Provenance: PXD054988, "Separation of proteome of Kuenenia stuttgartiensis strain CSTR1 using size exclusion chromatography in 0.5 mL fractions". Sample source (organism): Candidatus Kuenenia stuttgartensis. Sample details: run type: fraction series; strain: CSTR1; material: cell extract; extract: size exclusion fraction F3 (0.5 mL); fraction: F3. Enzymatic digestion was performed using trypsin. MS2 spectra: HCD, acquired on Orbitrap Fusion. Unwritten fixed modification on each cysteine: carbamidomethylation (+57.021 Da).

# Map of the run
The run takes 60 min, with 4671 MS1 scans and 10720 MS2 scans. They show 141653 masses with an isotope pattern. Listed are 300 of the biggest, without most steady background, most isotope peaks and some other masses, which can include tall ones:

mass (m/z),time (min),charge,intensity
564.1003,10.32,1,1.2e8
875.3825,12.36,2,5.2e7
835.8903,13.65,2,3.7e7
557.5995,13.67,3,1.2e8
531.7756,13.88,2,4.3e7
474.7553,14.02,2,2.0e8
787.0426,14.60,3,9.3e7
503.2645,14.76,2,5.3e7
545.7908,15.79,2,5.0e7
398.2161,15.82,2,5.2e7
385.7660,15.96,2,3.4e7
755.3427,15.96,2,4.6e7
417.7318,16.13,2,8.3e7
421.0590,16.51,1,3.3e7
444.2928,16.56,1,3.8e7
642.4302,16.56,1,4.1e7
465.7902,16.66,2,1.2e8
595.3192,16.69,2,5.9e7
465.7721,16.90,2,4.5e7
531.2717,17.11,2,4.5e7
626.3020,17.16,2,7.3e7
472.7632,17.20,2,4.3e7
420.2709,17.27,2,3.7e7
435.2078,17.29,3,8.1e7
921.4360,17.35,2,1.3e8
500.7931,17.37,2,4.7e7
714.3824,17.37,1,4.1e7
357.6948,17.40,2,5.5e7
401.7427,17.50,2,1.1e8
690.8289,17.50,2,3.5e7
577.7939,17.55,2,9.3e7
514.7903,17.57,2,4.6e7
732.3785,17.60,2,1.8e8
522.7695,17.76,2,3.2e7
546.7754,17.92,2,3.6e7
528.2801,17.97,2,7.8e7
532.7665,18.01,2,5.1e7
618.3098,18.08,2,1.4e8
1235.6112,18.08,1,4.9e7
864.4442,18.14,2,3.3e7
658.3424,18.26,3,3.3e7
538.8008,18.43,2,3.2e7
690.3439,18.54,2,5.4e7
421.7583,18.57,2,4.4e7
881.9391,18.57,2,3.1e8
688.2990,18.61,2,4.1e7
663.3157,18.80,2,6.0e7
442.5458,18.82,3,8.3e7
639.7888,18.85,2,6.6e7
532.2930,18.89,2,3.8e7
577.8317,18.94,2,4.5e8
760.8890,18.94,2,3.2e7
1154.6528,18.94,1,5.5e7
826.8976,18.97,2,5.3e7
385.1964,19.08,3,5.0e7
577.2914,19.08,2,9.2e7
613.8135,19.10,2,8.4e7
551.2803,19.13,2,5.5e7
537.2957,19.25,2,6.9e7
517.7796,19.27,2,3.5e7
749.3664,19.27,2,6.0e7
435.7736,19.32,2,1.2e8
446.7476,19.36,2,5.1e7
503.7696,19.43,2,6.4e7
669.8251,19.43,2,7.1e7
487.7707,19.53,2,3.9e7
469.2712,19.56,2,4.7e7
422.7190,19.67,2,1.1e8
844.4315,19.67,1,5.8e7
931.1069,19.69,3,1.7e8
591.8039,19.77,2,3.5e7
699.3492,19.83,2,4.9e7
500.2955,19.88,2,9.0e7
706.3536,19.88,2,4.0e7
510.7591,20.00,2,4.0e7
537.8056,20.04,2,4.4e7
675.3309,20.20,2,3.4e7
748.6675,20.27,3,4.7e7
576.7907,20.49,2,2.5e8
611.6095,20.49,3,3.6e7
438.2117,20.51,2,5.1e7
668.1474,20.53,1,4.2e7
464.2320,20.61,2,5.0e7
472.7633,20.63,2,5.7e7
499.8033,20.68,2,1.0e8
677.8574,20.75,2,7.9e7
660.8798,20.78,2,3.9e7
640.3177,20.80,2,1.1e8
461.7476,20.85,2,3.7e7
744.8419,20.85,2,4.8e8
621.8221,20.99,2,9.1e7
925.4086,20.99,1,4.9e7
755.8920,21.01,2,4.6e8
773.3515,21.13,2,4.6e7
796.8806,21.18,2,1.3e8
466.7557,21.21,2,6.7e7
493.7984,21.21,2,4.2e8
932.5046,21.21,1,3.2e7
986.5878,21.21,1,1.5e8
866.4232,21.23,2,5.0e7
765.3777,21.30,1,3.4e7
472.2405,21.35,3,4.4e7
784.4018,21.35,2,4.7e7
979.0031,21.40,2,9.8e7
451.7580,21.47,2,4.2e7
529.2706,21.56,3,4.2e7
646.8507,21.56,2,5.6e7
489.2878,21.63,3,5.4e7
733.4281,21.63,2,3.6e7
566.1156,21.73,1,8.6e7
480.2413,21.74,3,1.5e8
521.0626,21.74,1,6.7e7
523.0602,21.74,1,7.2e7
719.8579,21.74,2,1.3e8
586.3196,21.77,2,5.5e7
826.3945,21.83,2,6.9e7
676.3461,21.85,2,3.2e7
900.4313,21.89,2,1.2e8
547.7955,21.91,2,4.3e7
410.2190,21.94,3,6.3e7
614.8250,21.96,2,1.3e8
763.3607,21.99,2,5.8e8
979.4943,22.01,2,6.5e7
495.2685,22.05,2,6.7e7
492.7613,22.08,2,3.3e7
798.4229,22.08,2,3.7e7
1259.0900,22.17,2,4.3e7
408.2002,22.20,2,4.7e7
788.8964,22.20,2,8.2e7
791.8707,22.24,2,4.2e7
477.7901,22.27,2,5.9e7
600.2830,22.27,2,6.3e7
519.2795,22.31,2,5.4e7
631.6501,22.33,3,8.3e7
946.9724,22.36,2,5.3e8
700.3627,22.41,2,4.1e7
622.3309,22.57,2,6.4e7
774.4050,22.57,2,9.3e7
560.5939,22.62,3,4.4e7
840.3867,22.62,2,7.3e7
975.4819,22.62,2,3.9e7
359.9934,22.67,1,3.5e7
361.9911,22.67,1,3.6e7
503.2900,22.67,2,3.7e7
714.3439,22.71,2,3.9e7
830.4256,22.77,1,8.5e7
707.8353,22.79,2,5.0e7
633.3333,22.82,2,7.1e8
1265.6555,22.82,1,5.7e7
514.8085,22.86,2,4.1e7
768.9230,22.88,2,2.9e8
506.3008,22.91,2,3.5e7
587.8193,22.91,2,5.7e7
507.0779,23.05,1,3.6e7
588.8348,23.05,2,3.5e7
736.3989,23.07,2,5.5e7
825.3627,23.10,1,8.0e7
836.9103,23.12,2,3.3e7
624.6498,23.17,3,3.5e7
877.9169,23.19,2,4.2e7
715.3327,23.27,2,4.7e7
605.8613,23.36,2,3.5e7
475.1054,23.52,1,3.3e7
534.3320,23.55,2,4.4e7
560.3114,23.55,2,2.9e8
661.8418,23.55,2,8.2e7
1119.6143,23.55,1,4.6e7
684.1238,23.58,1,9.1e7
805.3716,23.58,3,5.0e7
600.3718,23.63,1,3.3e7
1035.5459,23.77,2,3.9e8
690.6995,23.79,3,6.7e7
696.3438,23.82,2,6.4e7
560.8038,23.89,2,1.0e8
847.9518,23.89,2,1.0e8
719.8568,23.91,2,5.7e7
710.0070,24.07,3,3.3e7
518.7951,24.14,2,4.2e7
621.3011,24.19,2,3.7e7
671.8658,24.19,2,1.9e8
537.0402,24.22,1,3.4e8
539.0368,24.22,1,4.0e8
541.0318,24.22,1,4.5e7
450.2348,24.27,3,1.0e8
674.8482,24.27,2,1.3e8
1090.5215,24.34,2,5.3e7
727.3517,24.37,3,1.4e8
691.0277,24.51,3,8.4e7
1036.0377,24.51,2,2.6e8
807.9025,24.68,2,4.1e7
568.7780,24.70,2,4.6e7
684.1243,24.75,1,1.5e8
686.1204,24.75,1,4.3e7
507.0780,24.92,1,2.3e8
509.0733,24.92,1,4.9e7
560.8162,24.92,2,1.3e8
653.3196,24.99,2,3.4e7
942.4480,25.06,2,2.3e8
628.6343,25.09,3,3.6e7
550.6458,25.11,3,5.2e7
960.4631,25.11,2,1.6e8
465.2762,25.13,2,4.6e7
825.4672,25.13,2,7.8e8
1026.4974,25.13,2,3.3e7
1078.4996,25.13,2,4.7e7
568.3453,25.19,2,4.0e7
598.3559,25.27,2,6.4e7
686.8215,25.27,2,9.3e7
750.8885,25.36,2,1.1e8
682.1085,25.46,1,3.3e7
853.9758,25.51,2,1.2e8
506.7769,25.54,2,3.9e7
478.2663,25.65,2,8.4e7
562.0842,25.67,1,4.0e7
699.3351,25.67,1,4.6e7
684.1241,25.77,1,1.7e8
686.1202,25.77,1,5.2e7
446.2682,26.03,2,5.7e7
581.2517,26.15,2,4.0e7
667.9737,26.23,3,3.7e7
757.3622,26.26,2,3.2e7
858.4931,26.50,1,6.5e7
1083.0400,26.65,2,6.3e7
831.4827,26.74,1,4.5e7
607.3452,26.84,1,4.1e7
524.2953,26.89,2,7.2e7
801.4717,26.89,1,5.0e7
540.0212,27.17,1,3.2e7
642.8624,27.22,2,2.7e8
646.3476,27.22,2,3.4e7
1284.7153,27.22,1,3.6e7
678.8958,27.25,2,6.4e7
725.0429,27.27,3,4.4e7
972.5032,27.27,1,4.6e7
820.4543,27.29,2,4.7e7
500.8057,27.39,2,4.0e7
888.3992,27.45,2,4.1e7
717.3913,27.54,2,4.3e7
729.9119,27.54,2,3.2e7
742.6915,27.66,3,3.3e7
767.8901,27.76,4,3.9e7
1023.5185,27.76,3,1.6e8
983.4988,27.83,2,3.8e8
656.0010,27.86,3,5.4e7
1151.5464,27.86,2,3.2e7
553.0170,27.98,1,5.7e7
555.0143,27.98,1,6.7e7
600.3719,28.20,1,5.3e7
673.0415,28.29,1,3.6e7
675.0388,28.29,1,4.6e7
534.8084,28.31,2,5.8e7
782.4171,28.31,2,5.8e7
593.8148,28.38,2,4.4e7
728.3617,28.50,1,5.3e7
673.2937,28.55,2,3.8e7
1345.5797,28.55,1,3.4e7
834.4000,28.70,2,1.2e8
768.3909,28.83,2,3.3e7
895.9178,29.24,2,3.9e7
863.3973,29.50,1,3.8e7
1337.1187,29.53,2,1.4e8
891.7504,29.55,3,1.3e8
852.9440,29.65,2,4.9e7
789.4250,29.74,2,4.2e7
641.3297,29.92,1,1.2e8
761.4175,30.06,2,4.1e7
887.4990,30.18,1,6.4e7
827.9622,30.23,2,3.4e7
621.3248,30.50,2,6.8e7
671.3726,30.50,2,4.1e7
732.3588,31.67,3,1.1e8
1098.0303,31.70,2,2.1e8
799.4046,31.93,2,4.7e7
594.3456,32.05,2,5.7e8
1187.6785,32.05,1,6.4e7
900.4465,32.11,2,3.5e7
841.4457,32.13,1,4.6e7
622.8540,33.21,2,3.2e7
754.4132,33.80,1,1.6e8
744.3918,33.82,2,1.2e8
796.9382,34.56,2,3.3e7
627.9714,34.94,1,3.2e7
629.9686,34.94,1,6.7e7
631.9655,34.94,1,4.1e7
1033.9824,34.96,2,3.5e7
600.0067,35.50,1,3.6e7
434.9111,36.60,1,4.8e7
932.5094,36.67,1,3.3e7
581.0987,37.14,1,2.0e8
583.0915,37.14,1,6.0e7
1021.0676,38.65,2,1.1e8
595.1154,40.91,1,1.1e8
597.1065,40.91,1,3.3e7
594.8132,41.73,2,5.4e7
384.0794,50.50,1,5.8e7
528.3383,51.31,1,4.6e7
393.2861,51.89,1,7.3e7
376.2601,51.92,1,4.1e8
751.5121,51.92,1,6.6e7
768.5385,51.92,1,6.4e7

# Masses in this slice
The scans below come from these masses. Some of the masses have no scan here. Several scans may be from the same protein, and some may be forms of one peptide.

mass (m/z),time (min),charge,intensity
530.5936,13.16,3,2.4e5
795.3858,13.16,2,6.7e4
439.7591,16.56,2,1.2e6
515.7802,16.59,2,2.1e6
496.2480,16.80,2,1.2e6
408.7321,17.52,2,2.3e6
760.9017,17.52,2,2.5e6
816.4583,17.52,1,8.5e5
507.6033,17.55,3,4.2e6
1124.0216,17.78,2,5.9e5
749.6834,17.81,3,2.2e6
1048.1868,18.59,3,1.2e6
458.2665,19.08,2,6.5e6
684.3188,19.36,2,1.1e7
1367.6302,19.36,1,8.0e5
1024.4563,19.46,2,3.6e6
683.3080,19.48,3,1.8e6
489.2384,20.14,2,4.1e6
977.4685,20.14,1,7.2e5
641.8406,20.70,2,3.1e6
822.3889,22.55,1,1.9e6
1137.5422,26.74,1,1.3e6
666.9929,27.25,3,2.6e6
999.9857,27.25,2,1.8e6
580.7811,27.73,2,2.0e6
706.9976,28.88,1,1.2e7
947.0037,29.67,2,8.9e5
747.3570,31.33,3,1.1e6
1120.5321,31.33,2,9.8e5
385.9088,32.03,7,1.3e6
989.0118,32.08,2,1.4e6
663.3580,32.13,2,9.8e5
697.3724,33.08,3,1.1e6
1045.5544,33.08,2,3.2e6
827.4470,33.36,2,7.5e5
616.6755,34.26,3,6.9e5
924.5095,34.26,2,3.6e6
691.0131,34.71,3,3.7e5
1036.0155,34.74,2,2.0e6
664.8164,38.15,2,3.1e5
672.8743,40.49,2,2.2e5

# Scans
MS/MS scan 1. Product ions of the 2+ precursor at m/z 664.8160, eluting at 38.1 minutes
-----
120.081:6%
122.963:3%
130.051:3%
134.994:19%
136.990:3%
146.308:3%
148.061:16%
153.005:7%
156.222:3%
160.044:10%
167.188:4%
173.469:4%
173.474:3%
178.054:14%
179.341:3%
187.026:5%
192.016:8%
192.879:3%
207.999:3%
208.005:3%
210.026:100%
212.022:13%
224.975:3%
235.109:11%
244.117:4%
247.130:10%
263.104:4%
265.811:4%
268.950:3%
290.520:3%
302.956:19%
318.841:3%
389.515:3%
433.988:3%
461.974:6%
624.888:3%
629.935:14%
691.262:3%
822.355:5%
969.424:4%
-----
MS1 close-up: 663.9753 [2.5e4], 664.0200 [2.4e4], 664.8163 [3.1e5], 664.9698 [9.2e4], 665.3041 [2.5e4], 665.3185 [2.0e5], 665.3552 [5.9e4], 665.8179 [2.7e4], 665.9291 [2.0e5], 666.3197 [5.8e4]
Proposed sequence: DFETSELFLVE
Confidence: firm
Also possible: none close
Interpreted peaks: 120.08 (imm(F)) | 130.05 (y1-18) | 148.06 (y1) | 235.11 (a2) | 247.13 (y2) | 263.10 (b2) | 691.26 (b6-18) | 822.36 (b7) | 969.42 (b8)

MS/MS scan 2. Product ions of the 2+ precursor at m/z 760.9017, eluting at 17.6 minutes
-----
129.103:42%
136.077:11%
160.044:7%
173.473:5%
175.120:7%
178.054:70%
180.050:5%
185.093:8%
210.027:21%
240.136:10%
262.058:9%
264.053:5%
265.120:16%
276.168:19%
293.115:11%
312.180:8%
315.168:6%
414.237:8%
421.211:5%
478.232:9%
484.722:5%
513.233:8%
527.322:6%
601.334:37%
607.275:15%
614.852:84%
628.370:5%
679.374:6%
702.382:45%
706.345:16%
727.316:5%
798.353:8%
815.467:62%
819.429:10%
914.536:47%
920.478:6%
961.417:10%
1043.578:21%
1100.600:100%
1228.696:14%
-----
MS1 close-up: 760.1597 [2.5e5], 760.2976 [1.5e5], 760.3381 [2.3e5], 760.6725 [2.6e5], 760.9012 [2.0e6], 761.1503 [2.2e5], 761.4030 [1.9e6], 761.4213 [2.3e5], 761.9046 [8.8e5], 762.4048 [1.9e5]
Proposed sequence: YEKGEVITPVETR
Confidence: firm
Also possible: none close
Interpreted peaks: 136.08 (imm(Y)) | 175.12 (y1) | 265.12 (a2) | 276.17 (y2) | 293.12 (b2) | 315.17 (internal-EKG) | 414.24 (internal-KGEV) | 421.21 (b3) | 478.23 (b4) | 601.33 (y5) | 607.28 (b5) | 614.85 (y11(2+)) | 679.37 (y12(2+)) | 702.38 (y6) | 706.35 (b6) | 815.47 (y7) | 819.43 (b7) | 914.54 (y8) | 920.48 (b8) | 1043.58 (y9) | 1100.60 (y10) | 1228.70 (y11)

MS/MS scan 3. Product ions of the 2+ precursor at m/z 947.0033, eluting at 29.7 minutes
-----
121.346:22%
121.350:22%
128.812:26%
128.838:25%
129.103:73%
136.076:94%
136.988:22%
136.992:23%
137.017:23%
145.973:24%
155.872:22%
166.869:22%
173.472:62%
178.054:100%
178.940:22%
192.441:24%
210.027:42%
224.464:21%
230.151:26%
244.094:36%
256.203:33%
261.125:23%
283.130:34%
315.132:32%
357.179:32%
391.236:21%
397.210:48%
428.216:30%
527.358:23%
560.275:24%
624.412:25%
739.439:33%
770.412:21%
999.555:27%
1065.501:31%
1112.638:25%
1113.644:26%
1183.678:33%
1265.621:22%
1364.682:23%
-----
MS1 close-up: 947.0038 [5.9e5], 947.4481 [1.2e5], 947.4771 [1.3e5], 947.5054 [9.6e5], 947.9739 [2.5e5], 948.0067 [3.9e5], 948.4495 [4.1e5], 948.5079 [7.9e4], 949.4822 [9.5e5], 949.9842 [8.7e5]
Proposed sequence: ITKPAIDPYIALQDAYT
Confidence: good
Also possible: none close
Interpreted peaks: 136.08 (imm(Y)) | 283.13 (y2) | 315.13 (internal-QDA) | 357.18 (internal-LQD) | 397.21 (internal-PAID) | 428.22 (internal-ALQD) | 624.41 (b6) | 739.44 (b7) | 999.56 (b9) | 1112.64 (b10) | 1113.64 (b10 iso1) | 1183.68 (b11) | 1364.68 (y12-18)

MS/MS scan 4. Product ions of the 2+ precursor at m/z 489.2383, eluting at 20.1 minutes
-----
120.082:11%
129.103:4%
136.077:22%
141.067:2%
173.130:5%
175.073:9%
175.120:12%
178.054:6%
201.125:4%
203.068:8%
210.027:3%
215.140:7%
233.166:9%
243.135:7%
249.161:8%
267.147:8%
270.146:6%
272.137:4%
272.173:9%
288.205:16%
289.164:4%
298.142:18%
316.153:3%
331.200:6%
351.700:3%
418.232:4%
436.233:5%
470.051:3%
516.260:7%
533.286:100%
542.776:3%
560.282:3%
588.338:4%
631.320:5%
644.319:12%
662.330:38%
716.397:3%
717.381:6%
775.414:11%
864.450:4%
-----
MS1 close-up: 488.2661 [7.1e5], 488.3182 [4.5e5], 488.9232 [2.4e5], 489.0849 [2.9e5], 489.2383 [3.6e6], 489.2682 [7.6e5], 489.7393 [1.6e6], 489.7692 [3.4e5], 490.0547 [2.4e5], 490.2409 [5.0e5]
Proposed sequence: DSIEPFNR
Confidence: firm
Also possible: none close
Interpreted peaks: 120.08 (imm(F)) | 173.13 (internal-SI-28) | 175.07 (a2) | 175.12 (y1) | 201.13 (internal-SI) | 203.07 (b2) | 215.14 (internal-IE-28) | 243.14 (internal-IE) | 267.15 (y4(2+)) | 272.14 (y2-17) | 289.16 (y2) | 298.14 (b3-18) | 316.15 (b3) | 436.23 (y3) | 516.26 (y4-17) | 533.29 (y4) | 644.32 (y5-18) | 662.33 (y5) | 775.41 (y6)

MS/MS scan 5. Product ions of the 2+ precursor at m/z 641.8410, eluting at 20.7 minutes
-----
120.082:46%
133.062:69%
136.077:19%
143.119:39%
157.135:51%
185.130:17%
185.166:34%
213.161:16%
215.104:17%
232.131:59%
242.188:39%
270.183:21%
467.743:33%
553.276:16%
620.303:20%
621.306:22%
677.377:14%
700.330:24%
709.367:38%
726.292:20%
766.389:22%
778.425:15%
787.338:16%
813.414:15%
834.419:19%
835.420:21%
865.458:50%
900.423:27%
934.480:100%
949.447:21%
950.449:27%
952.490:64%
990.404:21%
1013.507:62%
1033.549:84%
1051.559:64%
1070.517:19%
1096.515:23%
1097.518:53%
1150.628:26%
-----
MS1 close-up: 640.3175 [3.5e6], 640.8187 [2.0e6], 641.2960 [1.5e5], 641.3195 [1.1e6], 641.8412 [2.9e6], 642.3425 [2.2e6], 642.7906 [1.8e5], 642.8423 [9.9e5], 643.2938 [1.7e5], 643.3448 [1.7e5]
Proposed sequence: TSGGLHGVGVSVVN
Confidence: firm
Also possible: none close
Interpreted peaks: 133.06 (y1) | 215.10 (y2-17) | 232.13 (y2) | 467.74 (b11-18(2+)) | 553.28 (b6) | 709.37 (b8) | 766.39 (b9) | 865.46 (b10) | 934.48 (b11-18) | 952.49 (b11) | 1033.55 (b12-18) | 1051.56 (b12) | 1150.63 (b13)

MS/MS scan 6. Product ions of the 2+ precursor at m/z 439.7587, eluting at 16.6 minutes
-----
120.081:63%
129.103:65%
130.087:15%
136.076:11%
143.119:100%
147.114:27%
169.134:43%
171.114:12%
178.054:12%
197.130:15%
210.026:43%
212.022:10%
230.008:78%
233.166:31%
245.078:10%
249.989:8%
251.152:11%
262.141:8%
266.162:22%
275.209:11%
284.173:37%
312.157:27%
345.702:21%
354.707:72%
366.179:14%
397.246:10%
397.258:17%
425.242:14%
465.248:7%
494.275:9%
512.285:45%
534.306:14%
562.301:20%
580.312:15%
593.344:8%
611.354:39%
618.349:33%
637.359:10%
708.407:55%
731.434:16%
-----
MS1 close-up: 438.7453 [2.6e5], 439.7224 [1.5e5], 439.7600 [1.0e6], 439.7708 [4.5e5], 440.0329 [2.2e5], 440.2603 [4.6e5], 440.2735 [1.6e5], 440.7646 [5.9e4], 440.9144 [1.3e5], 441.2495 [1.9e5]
Proposed sequence: GIPVDIHK
Confidence: firm
Also possible: none close
Interpreted peaks: 129.10 (y1-18) | 130.09 (y1-17) | 143.12 (a2) | 147.11 (y1) | 169.13 (internal-PV-28) | 171.11 (b2) | 197.13 (internal-PV) | 251.15 (internal-IH) | 266.16 (y2-18) | 284.17 (y2) | 312.16 (internal-PVD) | 345.70 (y6-18(2+)) | 354.71 (y6(2+)) | 366.18 (internal-DIH) | 397.26 (y3) | 425.24 (internal-IPVD) | 465.25 (internal-VDIH) | 494.28 (y4-18) | 512.29 (y4) | 562.30 (internal-PVDIH) | 593.34 (y5-18) | 611.35 (y5) | 708.41 (y6)

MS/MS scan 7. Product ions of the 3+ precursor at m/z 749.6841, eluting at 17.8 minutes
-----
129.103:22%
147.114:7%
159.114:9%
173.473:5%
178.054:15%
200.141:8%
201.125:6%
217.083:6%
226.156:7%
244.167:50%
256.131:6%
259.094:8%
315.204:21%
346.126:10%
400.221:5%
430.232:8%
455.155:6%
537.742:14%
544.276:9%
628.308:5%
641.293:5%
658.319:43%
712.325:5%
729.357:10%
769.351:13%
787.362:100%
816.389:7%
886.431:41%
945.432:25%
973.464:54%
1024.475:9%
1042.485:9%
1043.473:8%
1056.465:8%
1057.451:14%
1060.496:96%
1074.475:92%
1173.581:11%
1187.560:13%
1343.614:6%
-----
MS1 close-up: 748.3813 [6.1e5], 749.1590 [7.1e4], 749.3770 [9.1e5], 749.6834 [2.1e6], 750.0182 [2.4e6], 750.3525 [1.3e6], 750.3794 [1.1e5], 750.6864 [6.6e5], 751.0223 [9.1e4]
Proposed sequence: AKEANNTSEEISSVENNDAPK
Confidence: firm
Also possible: none close
Interpreted peaks: 129.10 (y1-18) | 147.11 (y1) | 200.14 (b2) | 201.13 (internal-IS) | 217.08 (internal-SE) | 226.16 (y2-18) | 244.17 (y2) | 259.09 (internal-EE) | 315.20 (y3) | 346.13 (internal-SEE) | 400.22 (b4) | 430.23 (y4) | 537.74 (b10(2+)) | 544.28 (y5) | 628.31 (b6) | 641.29 (y6-17) | 658.32 (y6) | 712.33 (b7-17) | 729.36 (b7) | 769.35 (y7-18) | 787.36 (y7) | 816.39 (b8) | 886.43 (y8) | 945.43 (b9) | 973.46 (y9) | 1042.49 (y10-18) | 1043.47 (y10-17) | 1056.47 (b10-18) | 1057.45 (b10-17) | 1060.50 (y10) | 1074.48 (b10) | 1173.58 (y11) | 1187.56 (b11) | 1343.61 (b13-18)

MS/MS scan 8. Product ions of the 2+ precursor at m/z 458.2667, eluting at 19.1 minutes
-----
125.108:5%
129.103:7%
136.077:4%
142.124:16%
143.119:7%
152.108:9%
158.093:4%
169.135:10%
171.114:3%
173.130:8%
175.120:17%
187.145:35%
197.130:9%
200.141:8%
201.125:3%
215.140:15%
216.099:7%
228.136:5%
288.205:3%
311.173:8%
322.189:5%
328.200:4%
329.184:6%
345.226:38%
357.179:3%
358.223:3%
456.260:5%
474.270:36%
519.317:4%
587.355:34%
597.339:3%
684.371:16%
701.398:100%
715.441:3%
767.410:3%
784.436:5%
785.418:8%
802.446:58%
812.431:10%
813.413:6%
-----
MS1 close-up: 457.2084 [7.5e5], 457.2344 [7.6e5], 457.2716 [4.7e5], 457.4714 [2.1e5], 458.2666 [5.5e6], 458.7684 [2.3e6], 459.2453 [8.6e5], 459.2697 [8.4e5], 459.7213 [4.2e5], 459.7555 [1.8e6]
Proposed sequence: TLGGIEAVR
Confidence: good
Also possible: LTGGIEAVR (speculative)
Interpreted peaks (first sequence): 143.12 (internal-LG-28) | 158.09 (y1-17) | 171.11 (internal-LG) | 175.12 (y1) | 187.15 (a2) | 197.13 (b2-18) | 215.14 (b2) | 228.14 (internal-LGG) | 311.17 (b4-18) | 328.20 (y3-17) | 329.18 (b4) | 345.23 (y3) | 357.18 (internal-GGIE) | 456.26 (y4-18) | 474.27 (y4) | 587.36 (y5) | 684.37 (y7-17) | 701.40 (y7)

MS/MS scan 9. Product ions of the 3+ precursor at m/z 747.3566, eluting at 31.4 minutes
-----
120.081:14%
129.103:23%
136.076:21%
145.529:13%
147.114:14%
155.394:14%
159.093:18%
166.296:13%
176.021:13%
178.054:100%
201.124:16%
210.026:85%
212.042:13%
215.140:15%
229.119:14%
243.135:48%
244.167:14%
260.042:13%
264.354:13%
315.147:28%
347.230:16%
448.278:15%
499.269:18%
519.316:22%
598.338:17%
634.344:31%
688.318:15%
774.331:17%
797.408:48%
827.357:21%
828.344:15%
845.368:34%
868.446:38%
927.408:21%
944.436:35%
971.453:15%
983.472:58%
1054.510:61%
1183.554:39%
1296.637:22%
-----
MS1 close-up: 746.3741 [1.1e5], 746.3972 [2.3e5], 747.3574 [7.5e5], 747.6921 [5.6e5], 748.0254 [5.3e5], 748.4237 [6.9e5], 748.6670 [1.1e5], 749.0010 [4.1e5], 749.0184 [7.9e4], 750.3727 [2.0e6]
Proposed sequence: TNNDTLDAVLEADAYDATSIK
Confidence: firm
Also possible: none close
Interpreted peaks: 129.10 (y1-18) | 136.08 (imm(Y)) | 147.11 (y1) | 201.12 (internal-SI) | 215.14 (internal-TL) | 229.12 (internal-LD) | 243.14 (internal-LE) | 347.23 (y3) | 448.28 (y4) | 519.32 (y5) | 634.34 (y6) | 774.33 (b7) | 797.41 (y7) | 827.36 (b8-18) | 828.34 (b8-17) | 845.37 (b8) | 868.45 (y8) | 927.41 (b9-17) | 944.44 (b9) | 983.47 (y9) | 1054.51 (y10) | 1183.55 (y11) | 1296.64 (y12)

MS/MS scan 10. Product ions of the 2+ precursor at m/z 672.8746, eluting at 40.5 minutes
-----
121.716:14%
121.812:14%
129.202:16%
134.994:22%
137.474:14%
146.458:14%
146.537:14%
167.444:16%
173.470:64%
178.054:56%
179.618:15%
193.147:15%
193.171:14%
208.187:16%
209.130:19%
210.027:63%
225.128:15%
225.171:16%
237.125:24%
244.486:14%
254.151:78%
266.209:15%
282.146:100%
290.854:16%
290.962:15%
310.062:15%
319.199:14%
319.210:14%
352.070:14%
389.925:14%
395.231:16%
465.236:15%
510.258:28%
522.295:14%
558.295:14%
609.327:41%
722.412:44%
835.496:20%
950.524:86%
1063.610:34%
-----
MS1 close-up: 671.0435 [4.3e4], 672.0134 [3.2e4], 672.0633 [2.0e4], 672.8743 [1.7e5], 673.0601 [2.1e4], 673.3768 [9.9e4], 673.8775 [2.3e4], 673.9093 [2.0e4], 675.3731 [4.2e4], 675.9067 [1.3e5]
Proposed sequence: [Gln->pyro-Glu]-QAVLDLADIYLK
Confidence: tentative
Also possible: none close
Interpreted peaks: 254.15 (a3) | 282.15 (b3) | 395.23 (b4) | 510.26 (b5) | 722.41 (y6) | 835.50 (y7) | 950.52 (y8) | 1063.61 (y9)

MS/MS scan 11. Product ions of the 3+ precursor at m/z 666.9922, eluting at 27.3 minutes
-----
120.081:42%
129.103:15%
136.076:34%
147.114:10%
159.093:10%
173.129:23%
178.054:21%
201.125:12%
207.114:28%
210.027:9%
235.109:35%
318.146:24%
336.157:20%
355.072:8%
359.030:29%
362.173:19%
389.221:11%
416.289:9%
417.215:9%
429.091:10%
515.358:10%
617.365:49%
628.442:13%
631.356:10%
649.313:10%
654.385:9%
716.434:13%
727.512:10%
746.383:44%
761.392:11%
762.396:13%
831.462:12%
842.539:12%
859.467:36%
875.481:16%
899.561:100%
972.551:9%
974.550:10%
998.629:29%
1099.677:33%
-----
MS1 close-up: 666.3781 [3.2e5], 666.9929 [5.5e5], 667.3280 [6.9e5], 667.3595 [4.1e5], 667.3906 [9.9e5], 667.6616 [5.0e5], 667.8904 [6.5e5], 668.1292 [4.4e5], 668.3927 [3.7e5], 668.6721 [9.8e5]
Proposed sequence: AGFDLKEYDEDVGQTLAK
Confidence: good
Also possible: none close
Interpreted peaks: 120.08 (imm(F)) | 129.10 (y1-18) | 136.08 (imm(Y)) | 147.11 (y1) | 201.13 (y2-17) | 617.37 (y6) | 716.43 (y7) | 761.39 (b7) | 831.46 (y8)
Another precursor seems to contribute: YATVGDVIVVAVK, 2+, precursor 667.39. Ions: 235.11 (b2) | 336.16 (b3) | 416.29 (y4) | 515.36 (y5) | 628.44 (y6) | 727.51 (y7) | 842.54 (y8) | 899.56 (y9) | 998.63 (y10) | 1099.68 (y11)

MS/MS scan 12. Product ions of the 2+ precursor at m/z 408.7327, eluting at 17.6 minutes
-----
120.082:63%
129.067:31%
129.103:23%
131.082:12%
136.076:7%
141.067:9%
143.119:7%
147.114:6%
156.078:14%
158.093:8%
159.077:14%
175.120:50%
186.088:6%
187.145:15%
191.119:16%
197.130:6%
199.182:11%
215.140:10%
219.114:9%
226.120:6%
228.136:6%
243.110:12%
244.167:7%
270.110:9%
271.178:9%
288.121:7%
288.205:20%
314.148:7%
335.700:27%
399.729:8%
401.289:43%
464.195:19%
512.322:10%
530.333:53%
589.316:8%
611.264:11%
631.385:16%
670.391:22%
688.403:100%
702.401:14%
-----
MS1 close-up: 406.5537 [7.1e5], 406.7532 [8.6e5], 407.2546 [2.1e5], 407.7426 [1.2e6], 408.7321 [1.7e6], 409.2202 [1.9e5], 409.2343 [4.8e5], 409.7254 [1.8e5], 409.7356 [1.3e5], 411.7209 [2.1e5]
Proposed sequence: GAGTELLR
Confidence: firm
Also possible: none close
Interpreted peaks: 129.07 (b2) | 131.08 (internal-GT-28) | 141.07 (internal-GT-18) | 158.09 (a3) | 159.08 (internal-GT) | 175.12 (y1) | 186.09 (b3) | 270.11 (internal-GTE-18) | 271.18 (y2-17) | 288.12 (internal-GTE) | 288.21 (y2) | 335.70 (y6-18(2+)) | 399.73 (p-18(2+)) | 401.29 (y3) | 512.32 (y4-18) | 530.33 (y4) | 631.39 (y5) | 670.39 (y6-18) | 688.40 (y6)

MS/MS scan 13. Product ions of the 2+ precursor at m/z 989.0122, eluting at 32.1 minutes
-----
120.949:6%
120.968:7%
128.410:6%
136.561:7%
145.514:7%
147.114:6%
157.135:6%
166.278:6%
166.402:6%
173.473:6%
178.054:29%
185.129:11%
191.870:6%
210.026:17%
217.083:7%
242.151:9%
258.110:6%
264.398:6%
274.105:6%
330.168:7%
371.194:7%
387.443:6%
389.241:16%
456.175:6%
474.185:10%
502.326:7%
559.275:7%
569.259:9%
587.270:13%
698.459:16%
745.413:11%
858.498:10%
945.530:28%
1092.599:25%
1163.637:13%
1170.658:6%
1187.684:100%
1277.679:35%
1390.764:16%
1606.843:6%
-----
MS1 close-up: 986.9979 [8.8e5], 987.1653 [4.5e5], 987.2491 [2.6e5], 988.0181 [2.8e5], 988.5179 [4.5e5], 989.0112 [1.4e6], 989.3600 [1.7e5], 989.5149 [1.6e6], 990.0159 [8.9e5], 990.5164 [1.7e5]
Proposed sequence: IAGESEINAFSLNEILEK
Confidence: firm
Also possible: none close
Interpreted peaks: 147.11 (y1) | 157.14 (a2) | 185.13 (b2) | 217.08 (internal-ES) | 242.15 (b3) | 258.11 (internal-AGE) | 274.11 (internal-GES) | 330.17 (internal-SEI) | 371.19 (b4) | 389.24 (y3) | 502.33 (y4) | 559.28 (a6) | 569.26 (b6-18) | 587.27 (b6) | 745.41 (y6) | 858.50 (y7) | 945.53 (y8) | 1092.60 (y9) | 1163.64 (y10) | 1277.68 (y11) | 1390.76 (y12) | 1606.84 (y14)

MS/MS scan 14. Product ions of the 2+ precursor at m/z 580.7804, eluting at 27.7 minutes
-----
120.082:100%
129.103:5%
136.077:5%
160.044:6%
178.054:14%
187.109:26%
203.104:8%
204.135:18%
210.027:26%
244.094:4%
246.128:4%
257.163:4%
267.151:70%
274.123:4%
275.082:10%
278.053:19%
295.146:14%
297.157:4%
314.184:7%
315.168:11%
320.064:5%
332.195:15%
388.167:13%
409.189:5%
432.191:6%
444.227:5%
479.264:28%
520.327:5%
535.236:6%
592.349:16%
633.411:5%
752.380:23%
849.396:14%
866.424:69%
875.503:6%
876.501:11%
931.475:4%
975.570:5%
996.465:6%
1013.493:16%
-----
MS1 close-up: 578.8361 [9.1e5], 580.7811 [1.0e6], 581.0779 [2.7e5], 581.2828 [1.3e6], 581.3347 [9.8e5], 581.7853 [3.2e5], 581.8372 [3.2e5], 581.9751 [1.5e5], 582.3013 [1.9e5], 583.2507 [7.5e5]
Proposed sequence: FFNCLFQGK
Confidence: firm
Also possible: none close
Interpreted peaks: 120.08 (imm(F)) | 129.10 (y1-18) | 187.11 (y2-17) | 204.14 (y2) | 246.13 (internal-CL-28) | 267.15 (a2) | 274.12 (internal-CL) | 275.08 (internal-NC) | 295.15 (b2) | 314.18 (y3-18) | 315.17 (y3-17) | 332.20 (y3) | 388.17 (internal-NCL) | 409.19 (b3) | 479.26 (y4) | 535.24 (internal-FNCL) | 592.35 (y5) | 752.38 (y6) | 849.40 (y7-17) | 866.42 (y7) | 996.47 (y8-17) | 1013.49 (y8)

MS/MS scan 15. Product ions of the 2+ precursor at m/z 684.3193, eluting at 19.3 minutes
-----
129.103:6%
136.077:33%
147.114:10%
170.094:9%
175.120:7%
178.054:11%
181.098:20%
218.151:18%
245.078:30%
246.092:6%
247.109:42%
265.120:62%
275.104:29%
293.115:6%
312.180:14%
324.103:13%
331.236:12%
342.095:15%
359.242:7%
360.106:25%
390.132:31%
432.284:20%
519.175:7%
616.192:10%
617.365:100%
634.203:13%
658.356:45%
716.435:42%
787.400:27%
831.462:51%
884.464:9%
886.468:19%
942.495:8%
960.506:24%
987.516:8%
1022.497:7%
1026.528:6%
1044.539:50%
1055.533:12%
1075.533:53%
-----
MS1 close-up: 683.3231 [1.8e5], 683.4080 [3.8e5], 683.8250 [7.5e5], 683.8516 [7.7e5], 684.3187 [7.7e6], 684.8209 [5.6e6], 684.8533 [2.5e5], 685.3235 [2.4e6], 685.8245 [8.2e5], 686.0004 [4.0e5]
Compared with scan 11, the neutral mass is about 631.33 Da lighter. The peaks in common include that scan's y1, y6, y7 and y8.
Proposed sequence: EYDEDVGQTLAK
Confidence: firm
Also possible: none close
Interpreted peaks: 129.10 (y1-18) | 136.08 (imm(Y)) | 147.11 (y1) | 218.15 (y2) | 245.08 (internal-DE) | 265.12 (a2) | 275.10 (b2-18) | 293.12 (b2) | 331.24 (y3) | 342.10 (internal-DED-18) | 360.11 (internal-DED) | 390.13 (b3-18) | 432.28 (y4) | 519.18 (b4-18) | 617.37 (y6) | 634.20 (b5-18) | 716.44 (y7) | 831.46 (y8) | 942.50 (y9-18) | 960.51 (y9) | 1075.53 (y10)

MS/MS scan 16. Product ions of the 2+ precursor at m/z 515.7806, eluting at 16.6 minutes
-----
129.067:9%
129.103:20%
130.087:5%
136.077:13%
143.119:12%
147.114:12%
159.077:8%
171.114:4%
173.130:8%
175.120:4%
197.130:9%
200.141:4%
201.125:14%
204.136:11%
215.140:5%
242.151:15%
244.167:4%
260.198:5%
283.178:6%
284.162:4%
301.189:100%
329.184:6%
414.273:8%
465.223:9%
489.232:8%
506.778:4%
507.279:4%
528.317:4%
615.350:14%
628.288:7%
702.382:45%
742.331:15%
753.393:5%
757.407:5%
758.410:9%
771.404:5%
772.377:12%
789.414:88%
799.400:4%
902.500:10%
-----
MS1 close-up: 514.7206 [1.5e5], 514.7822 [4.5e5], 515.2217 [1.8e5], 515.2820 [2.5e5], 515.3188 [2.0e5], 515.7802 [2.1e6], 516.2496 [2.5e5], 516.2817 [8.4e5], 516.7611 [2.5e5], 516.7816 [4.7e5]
Proposed sequence: GALSSSNLPGK
Confidence: firm
Also possible: none close
Interpreted peaks: 129.07 (b2) | 129.10 (y1-18) | 130.09 (y1-17) | 147.11 (y1) | 173.13 (internal-LS-28) | 201.13 (internal-LS) | 204.14 (y2) | 242.15 (b3) | 283.18 (y3-18) | 284.16 (y3-17) | 301.19 (y3) | 329.18 (b4) | 414.27 (y4) | 506.78 (p-18(2+)) | 507.28 (p-18(2+) iso1) | 528.32 (y5) | 615.35 (y6) | 702.38 (y7) | 771.40 (y8-18) | 789.41 (y8) | 902.50 (y9)

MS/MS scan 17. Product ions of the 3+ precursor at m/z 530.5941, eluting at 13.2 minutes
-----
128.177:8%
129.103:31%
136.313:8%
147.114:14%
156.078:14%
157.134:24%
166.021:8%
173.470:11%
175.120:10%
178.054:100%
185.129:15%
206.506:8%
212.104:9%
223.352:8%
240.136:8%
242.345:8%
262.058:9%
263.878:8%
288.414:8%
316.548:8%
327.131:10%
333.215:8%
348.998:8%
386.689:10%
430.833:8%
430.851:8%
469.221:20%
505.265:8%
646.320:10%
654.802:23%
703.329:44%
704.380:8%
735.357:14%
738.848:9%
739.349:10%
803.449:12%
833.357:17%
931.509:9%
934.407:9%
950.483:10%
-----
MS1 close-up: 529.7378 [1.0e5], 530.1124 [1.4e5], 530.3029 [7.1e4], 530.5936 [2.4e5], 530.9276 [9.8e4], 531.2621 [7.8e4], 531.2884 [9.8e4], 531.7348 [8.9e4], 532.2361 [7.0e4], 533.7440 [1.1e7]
Proposed sequence: IAPNDESKTEGDSVK
Confidence: firm
Also possible: none close
Interpreted peaks: 129.10 (y1-18) | 147.11 (y1) | 157.13 (a2) | 185.13 (b2) | 327.13 (internal-PND) | 333.22 (y3) | 469.22 (y13(3+)) | 505.27 (y5) | 654.80 (y12(2+)) | 703.33 (y13(2+)) | 735.36 (y7) | 738.85 (y14(2+)) | 739.35 (y14(2+) iso1) | 950.48 (y9)

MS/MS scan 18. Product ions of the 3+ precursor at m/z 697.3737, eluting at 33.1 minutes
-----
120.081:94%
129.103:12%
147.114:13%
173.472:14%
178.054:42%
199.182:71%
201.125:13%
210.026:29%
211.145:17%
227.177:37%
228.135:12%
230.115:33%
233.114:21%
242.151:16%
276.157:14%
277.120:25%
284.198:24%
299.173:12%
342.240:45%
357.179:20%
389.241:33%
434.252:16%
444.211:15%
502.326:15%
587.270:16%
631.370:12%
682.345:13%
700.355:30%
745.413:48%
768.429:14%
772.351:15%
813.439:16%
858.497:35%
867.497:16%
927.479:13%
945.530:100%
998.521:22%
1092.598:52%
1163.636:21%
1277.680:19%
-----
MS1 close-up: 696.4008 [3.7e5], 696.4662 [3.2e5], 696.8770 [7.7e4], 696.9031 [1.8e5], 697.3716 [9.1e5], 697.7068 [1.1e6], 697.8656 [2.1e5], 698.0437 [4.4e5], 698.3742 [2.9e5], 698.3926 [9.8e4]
Relative to scan 13, the neutral mass is about 113.09 Da heavier. Recurring here: that scan's y3, y4, y6, y7, y8, y9, y10 and y11. Shifted by that mass: that scan's b6 to 700.36 (b7 here).
Proposed sequence: LIAGESEINAFSLNEILEK
Confidence: firm
Also possible: none close
Interpreted peaks: 120.08 (imm(F)) | 129.10 (y1-18) | 147.11 (y1) | 199.18 (a2) | 201.13 (internal-SL) | 227.18 (b2) | 228.14 (internal-IN) | 242.15 (internal-IAG) | 276.16 (y2) | 299.17 (internal-INA) | 357.18 (internal-EIN) | 389.24 (y3) | 444.21 (internal-SEIN) | 502.33 (y4) | 631.37 (y5) | 682.35 (b7-18) | 700.36 (b7) | 745.41 (y6) | 813.44 (b8) | 858.50 (y7) | 927.48 (b9) | 945.53 (y8) | 998.52 (b10) | 1092.60 (y9) | 1163.64 (y10) | 1277.68 (y11)

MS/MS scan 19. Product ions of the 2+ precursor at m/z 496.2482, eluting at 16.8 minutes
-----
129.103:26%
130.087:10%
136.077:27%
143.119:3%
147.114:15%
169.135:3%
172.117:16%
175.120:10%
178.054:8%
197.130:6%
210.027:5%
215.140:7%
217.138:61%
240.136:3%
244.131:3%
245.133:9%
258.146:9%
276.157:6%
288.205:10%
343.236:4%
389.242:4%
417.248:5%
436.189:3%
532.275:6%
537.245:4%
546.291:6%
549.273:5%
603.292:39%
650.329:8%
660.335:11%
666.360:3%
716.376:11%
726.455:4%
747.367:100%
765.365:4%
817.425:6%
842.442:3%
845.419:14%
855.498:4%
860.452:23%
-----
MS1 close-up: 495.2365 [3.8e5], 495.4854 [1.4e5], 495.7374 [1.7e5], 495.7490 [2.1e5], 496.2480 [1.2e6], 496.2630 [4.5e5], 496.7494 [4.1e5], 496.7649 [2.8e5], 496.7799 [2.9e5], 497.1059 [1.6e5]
Proposed sequence: MLSNEEIR
Confidence: firm
Also possible: none close
Interpreted peaks: 175.12 (y1) | 217.14 (a2) | 245.13 (b2) | 288.21 (y2) | 417.25 (y3) | 546.29 (y4) | 660.34 (y5) | 747.37 (y6) | 842.44 (y7-18) | 860.45 (y7)

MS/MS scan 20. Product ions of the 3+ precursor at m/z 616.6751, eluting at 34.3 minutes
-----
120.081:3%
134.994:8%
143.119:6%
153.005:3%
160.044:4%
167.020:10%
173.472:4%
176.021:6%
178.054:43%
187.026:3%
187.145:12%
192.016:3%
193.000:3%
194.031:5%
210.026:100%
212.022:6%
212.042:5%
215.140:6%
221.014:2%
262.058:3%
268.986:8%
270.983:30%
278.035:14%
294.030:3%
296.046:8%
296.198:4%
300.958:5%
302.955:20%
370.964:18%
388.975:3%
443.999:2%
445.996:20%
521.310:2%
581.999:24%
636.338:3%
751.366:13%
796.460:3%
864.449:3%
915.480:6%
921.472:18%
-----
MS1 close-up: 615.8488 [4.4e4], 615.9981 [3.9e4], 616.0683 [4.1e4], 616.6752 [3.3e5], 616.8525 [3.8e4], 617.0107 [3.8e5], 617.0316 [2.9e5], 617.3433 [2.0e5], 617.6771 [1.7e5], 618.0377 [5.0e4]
Proposed sequence: TLISALGTGIGIDDFNLK
Confidence: good
Also possible: none close
Interpreted peaks: 120.08 (imm(F)) | 187.15 (a2) | 215.14 (b2) | 521.31 (y4) | 636.34 (y5) | 751.37 (y6) | 796.46 (b9-18) | 864.45 (y7) | 921.47 (y8)

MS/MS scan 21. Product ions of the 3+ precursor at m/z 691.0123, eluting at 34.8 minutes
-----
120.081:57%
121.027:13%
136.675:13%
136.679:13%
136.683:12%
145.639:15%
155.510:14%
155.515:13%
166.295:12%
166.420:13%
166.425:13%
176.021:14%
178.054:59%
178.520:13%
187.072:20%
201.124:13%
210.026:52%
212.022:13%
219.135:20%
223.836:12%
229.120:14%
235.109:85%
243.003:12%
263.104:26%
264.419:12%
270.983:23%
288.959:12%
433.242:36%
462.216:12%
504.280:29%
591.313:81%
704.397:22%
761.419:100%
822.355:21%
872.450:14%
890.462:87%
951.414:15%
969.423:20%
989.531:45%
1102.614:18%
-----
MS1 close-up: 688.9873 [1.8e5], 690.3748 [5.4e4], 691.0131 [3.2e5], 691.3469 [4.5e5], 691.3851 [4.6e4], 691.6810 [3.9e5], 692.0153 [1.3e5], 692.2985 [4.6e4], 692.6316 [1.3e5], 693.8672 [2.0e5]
Compared with scan 1, the neutral mass is about 742.40 Da heavier. Shared peaks include that scan's b2, b7 and b8. Moved by the same mass: scan 1's y1 to 890.46 (y10 here), y2 to 989.53 (y11 here).
Proposed sequence: DFETSELFLVEGISAGGTAK
Confidence: firm
Also possible: none close
Interpreted peaks: 120.08 (imm(F)) | 187.07 (internal-EG) | 201.12 (y2-17) | 229.12 (internal-VE) | 235.11 (a2) | 263.10 (b2) | 433.24 (y5) | 504.28 (y6) | 591.31 (y7) | 704.40 (y8) | 761.42 (y9) | 822.36 (b7) | 872.45 (y10-18) | 890.46 (y10) | 951.41 (b8-18) | 969.42 (b8) | 989.53 (y11) | 1102.61 (y12)

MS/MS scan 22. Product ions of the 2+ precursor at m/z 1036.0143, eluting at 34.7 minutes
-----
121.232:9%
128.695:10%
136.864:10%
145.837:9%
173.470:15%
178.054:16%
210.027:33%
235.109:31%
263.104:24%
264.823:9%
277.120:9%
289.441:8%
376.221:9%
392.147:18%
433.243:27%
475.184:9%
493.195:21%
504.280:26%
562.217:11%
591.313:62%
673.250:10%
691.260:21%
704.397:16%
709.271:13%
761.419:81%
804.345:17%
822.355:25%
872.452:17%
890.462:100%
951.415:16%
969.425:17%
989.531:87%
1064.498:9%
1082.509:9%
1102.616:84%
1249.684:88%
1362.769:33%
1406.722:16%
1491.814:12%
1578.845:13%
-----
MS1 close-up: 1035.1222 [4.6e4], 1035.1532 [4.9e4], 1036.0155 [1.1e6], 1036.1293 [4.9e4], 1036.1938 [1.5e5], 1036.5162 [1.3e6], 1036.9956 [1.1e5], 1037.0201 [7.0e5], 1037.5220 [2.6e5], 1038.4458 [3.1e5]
The same neutral mass as scan 21, at another charge and at about the same time. Recurring here: scan 21's y5, y6, y7, y8, y9, y10, y11 and y12.
Proposed sequence: DFETSELFLVEGISAGGTAK
Confidence: firm
Also possible: none close
Interpreted peaks: 235.11 (a2) | 263.10 (b2) | 277.12 (internal-FE) | 376.22 (y4) | 392.15 (b3) | 433.24 (y5) | 475.18 (b4-18) | 493.20 (b4) | 504.28 (y6) | 562.22 (b5-18) | 591.31 (y7) | 691.26 (b6-18) | 704.40 (y8) | 709.27 (b6) | 761.42 (y9) | 804.35 (b7-18) | 822.36 (b7) | 872.45 (y10-18) | 890.46 (y10) | 951.42 (b8-18) | 969.43 (b8) | 989.53 (y11) | 1064.50 (b9-18) | 1082.51 (b9) | 1102.62 (y12) | 1249.68 (y13) | 1362.77 (y14) | 1491.81 (y15) | 1578.85 (y16)

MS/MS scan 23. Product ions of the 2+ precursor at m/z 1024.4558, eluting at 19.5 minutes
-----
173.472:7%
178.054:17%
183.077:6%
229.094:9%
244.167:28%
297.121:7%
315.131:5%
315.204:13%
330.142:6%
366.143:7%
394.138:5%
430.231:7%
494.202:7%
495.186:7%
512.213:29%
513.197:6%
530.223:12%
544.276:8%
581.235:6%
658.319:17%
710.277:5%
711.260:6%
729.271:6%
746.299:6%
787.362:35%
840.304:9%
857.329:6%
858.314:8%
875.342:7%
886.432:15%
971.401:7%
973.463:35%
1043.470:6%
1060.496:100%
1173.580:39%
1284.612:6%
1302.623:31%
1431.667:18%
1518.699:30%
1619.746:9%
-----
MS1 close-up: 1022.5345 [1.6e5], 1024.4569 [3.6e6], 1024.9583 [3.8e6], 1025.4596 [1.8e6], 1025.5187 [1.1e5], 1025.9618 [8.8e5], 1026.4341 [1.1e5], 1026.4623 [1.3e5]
Compared with scan 7, the neutral mass is about 199.13 Da lighter. The peaks in common include scan 7's y4, y5, y6, y7, y8, y9, y10 and y11. Shifted by that mass: that scan's b7 to 530.22 (b5 here), b9 to 746.30 (b7 here), b10 to 875.34 (b8 here).
Proposed sequence: EANNTSEEISSVENNDAPK
Confidence: firm
Also possible: none close
Interpreted peaks: 183.08 (b2-18) | 229.09 (internal-NN) | 244.17 (y2) | 297.12 (b3-18) | 315.13 (b3) | 315.20 (y3) | 330.14 (internal-NNT) | 430.23 (y4) | 512.21 (b5-18) | 513.20 (b5-17) | 530.22 (b5) | 544.28 (y5) | 658.32 (y6) | 729.27 (b7-17) | 746.30 (b7) | 787.36 (y7) | 857.33 (b8-18) | 858.31 (b8-17) | 875.34 (b8) | 886.43 (y8) | 971.40 (b9-17) | 973.46 (y9) | 1043.47 (y10-17) | 1060.50 (y10) | 1173.58 (y11) | 1284.61 (y12-18) | 1302.62 (y12) | 1431.67 (y13) | 1518.70 (y14) | 1619.75 (y15)

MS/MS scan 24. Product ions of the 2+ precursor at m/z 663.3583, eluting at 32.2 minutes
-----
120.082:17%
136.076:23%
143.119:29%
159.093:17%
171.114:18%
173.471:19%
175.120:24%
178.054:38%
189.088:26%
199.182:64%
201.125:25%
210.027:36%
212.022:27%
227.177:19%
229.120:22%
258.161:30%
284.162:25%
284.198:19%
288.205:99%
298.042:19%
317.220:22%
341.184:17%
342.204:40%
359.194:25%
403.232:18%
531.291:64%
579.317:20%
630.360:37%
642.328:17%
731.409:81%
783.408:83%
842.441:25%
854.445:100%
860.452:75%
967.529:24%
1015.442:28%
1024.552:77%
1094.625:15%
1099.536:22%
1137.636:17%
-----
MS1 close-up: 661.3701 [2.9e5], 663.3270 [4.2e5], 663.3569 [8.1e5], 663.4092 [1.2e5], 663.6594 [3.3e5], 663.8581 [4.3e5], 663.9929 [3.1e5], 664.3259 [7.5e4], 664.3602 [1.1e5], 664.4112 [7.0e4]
Proposed sequence: STLGLAGFFDVAK
Confidence: firm
Also possible: none close
Interpreted peaks: 120.08 (imm(F)) | 189.09 (b2) | 201.13 (y2-17) | 284.16 (b3-18) | 284.20 (internal-LGL) | 317.22 (y3) | 341.18 (b4-18) | 359.19 (b4) | 579.32 (y5) | 783.41 (y7) | 854.45 (y8) | 967.53 (y9) | 1024.55 (y10) | 1137.64 (y11)

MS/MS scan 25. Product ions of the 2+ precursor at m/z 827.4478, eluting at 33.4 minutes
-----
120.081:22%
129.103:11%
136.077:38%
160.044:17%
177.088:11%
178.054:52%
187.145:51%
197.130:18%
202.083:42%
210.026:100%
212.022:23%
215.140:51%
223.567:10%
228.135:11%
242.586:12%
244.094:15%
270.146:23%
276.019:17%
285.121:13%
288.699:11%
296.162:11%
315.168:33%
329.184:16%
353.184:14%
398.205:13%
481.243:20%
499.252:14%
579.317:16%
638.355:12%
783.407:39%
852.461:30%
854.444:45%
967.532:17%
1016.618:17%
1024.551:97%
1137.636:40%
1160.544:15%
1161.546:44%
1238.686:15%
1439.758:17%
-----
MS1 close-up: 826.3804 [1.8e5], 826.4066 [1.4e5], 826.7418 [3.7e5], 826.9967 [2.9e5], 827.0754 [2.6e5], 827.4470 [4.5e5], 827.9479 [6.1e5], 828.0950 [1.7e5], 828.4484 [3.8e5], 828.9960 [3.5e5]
Compared with scan 24, this peptide measures about 328.18 Da heavier. Recurring here: that scan's y5, y7, y8, y9, y10 and y11.
Proposed sequence: TINSTLGLAGFFDVAK
Confidence: firm
Also possible: none close
Interpreted peaks: 120.08 (imm(F)) | 129.10 (y1-18) | 187.15 (a2) | 197.13 (b2-18) | 202.08 (internal-NS) | 215.14 (b2) | 228.14 (internal-IN) | 315.17 (internal-INS) | 329.18 (b3) | 398.21 (b4-18) | 499.25 (b5-18) | 579.32 (y5) | 783.41 (y7) | 854.44 (y8) | 967.53 (y9) | 1024.55 (y10) | 1137.64 (y11) | 1238.69 (y12) | 1439.76 (y14)

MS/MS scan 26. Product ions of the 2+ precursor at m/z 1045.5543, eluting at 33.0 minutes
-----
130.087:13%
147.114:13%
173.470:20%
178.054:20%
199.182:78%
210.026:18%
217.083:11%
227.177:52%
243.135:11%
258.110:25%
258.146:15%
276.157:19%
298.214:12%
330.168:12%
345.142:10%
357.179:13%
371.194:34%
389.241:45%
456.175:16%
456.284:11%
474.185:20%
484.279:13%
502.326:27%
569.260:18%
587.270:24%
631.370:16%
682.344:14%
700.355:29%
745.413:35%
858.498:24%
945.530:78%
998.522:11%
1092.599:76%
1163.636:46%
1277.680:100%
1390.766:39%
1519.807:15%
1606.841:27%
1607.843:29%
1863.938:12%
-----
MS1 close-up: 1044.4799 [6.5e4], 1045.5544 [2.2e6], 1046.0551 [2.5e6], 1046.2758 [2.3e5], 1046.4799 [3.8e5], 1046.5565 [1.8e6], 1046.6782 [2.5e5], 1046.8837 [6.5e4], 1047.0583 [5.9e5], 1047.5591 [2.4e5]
The same neutral mass as scan 18, at another charge and at about the same time. The peaks in common include scan 18's y4, y5, y6, y7, y8, y9, y10 and y11.
Proposed sequence: LIAGESEINAFSLNEILEK
Confidence: firm
Also possible: none close
Interpreted peaks: 130.09 (y1-17) | 147.11 (y1) | 199.18 (a2) | 217.08 (internal-ES) | 227.18 (b2) | 243.14 (internal-EI) | 258.11 (internal-AGE) | 258.15 (y2-18) | 276.16 (y2) | 298.21 (b3) | 330.17 (internal-SEI) | 345.14 (internal-AGES) | 357.18 (internal-EIN) | 371.19 (internal-IAGE) | 389.24 (y3) | 456.28 (a5) | 484.28 (b5) | 502.33 (y4) | 631.37 (y5) | 682.34 (b7-18) | 700.36 (b7) | 745.41 (y6) | 858.50 (y7) | 945.53 (y8) | 998.52 (b10) | 1092.60 (y9) | 1163.64 (y10) | 1277.68 (y11) | 1390.77 (y12) | 1519.81 (y13) | 1606.84 (y14) | 1607.84 (y14 iso1) | 1863.94 (y17)

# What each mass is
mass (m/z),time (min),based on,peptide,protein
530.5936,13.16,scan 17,IAPNDESKTEGDSVK,vacJ
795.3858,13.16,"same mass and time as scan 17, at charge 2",IAPNDESKTEGDSVK,vacJ
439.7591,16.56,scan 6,GIPVDIHK,DNA gyrase subunit B (A0A2C9CG64)
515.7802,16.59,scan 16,GALSSSNLPGK,DNA gyrase subunit B (A0A2C9CG64)
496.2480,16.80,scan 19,MLSNEEIR,DNA gyrase subunit B (A0A2C9CG64)
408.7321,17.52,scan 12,GAGTELLR,vacJ
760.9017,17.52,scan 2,YEKGEVITPVETR,DNA gyrase subunit B (A0A2C9CG64)
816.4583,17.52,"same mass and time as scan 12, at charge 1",GAGTELLR,vacJ
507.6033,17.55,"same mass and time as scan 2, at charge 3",YEKGEVITPVETR,DNA gyrase subunit B (A0A2C9CG64)
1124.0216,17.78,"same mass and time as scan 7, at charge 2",AKEANNTSEEISSVENNDAPK,vacJ
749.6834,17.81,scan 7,AKEANNTSEEISSVENNDAPK,vacJ
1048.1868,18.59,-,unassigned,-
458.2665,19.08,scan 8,TLGGIEAVR,DNA gyrase subunit B (A0A2C9CG64)
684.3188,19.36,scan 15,EYDEDVGQTLAK,vacJ
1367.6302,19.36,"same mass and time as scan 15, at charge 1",EYDEDVGQTLAK,vacJ
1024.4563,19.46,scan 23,EANNTSEEISSVENNDAPK,vacJ
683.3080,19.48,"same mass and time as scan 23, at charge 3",EANNTSEEISSVENNDAPK,vacJ
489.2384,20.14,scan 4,DSIEPFNR,vacJ
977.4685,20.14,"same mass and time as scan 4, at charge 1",DSIEPFNR,vacJ
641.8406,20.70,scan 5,TSGGLHGVGVSVVN,DNA gyrase subunit B (A0A2C9CG64)
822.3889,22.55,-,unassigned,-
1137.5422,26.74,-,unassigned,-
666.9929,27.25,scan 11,AGFDLKEYDEDVGQTLAK,vacJ
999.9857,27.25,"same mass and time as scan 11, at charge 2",AGFDLKEYDEDVGQTLAK,vacJ
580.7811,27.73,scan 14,FFNCLFQGK,vacJ
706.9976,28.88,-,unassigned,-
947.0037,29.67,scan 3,ITKPAIDPYIALQDAYT,vacJ
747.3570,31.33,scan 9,TNNDTLDAVLEADAYDATSIK,DNA gyrase subunit B (A0A2C9CG64)
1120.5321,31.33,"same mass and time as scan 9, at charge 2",TNNDTLDAVLEADAYDATSIK,DNA gyrase subunit B (A0A2C9CG64)
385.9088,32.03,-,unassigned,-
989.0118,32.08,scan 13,IAGESEINAFSLNEILEK,DNA gyrase subunit B (A0A2C9CG64)
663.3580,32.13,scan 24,STLGLAGFFDVAK,vacJ
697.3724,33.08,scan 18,LIAGESEINAFSLNEILEK,DNA gyrase subunit B (A0A2C9CG64)
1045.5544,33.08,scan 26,LIAGESEINAFSLNEILEK,DNA gyrase subunit B (A0A2C9CG64)
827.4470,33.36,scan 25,TINSTLGLAGFFDVAK,vacJ
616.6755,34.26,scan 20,TLISALGTGIGIDDFNLK,DNA gyrase subunit B (A0A2C9CG64)
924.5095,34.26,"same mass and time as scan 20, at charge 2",TLISALGTGIGIDDFNLK,DNA gyrase subunit B (A0A2C9CG64)
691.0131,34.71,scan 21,DFETSELFLVEGISAGGTAK,DNA gyrase subunit B (A0A2C9CG64)
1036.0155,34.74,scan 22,DFETSELFLVEGISAGGTAK,DNA gyrase subunit B (A0A2C9CG64)
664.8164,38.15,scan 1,DFETSELFLVE,DNA gyrase subunit B (A0A2C9CG64)
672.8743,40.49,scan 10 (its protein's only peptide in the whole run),[Gln->pyro-Glu]-QAVLDLADIYLK (uncertain),"Dynamin N-terminal domain-containing protein (A0A2C9CKH6), if the peptide is right (rests on one peptide)"

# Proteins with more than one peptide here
- Scans 1, 2, 5, 6, 8, 9, 13, 16, 18, 19, 20, 21, 22 and 26: 12 peptides of DNA gyrase subunit B (gyrB_2, A0A2C9CG64, Kuenenia stuttgartiensis). These scans cover residues 2-31, 87-94, 121-134, 155-167, 404-414, 422-441, 469-494 and 723-741 of its 820 residues.
- Scans 3, 4, 7, 11, 12, 14, 15, 17, 23, 24 and 25: 11 peptides of Putative VacJ lipoprotein (vacJ, Q1Q2A2, Kuenenia stuttgartiensis). These scans cover residues 37-51, 72-92, 137-144, 190-198, 201-208, 210-243 and 313-329 of its 338 residues.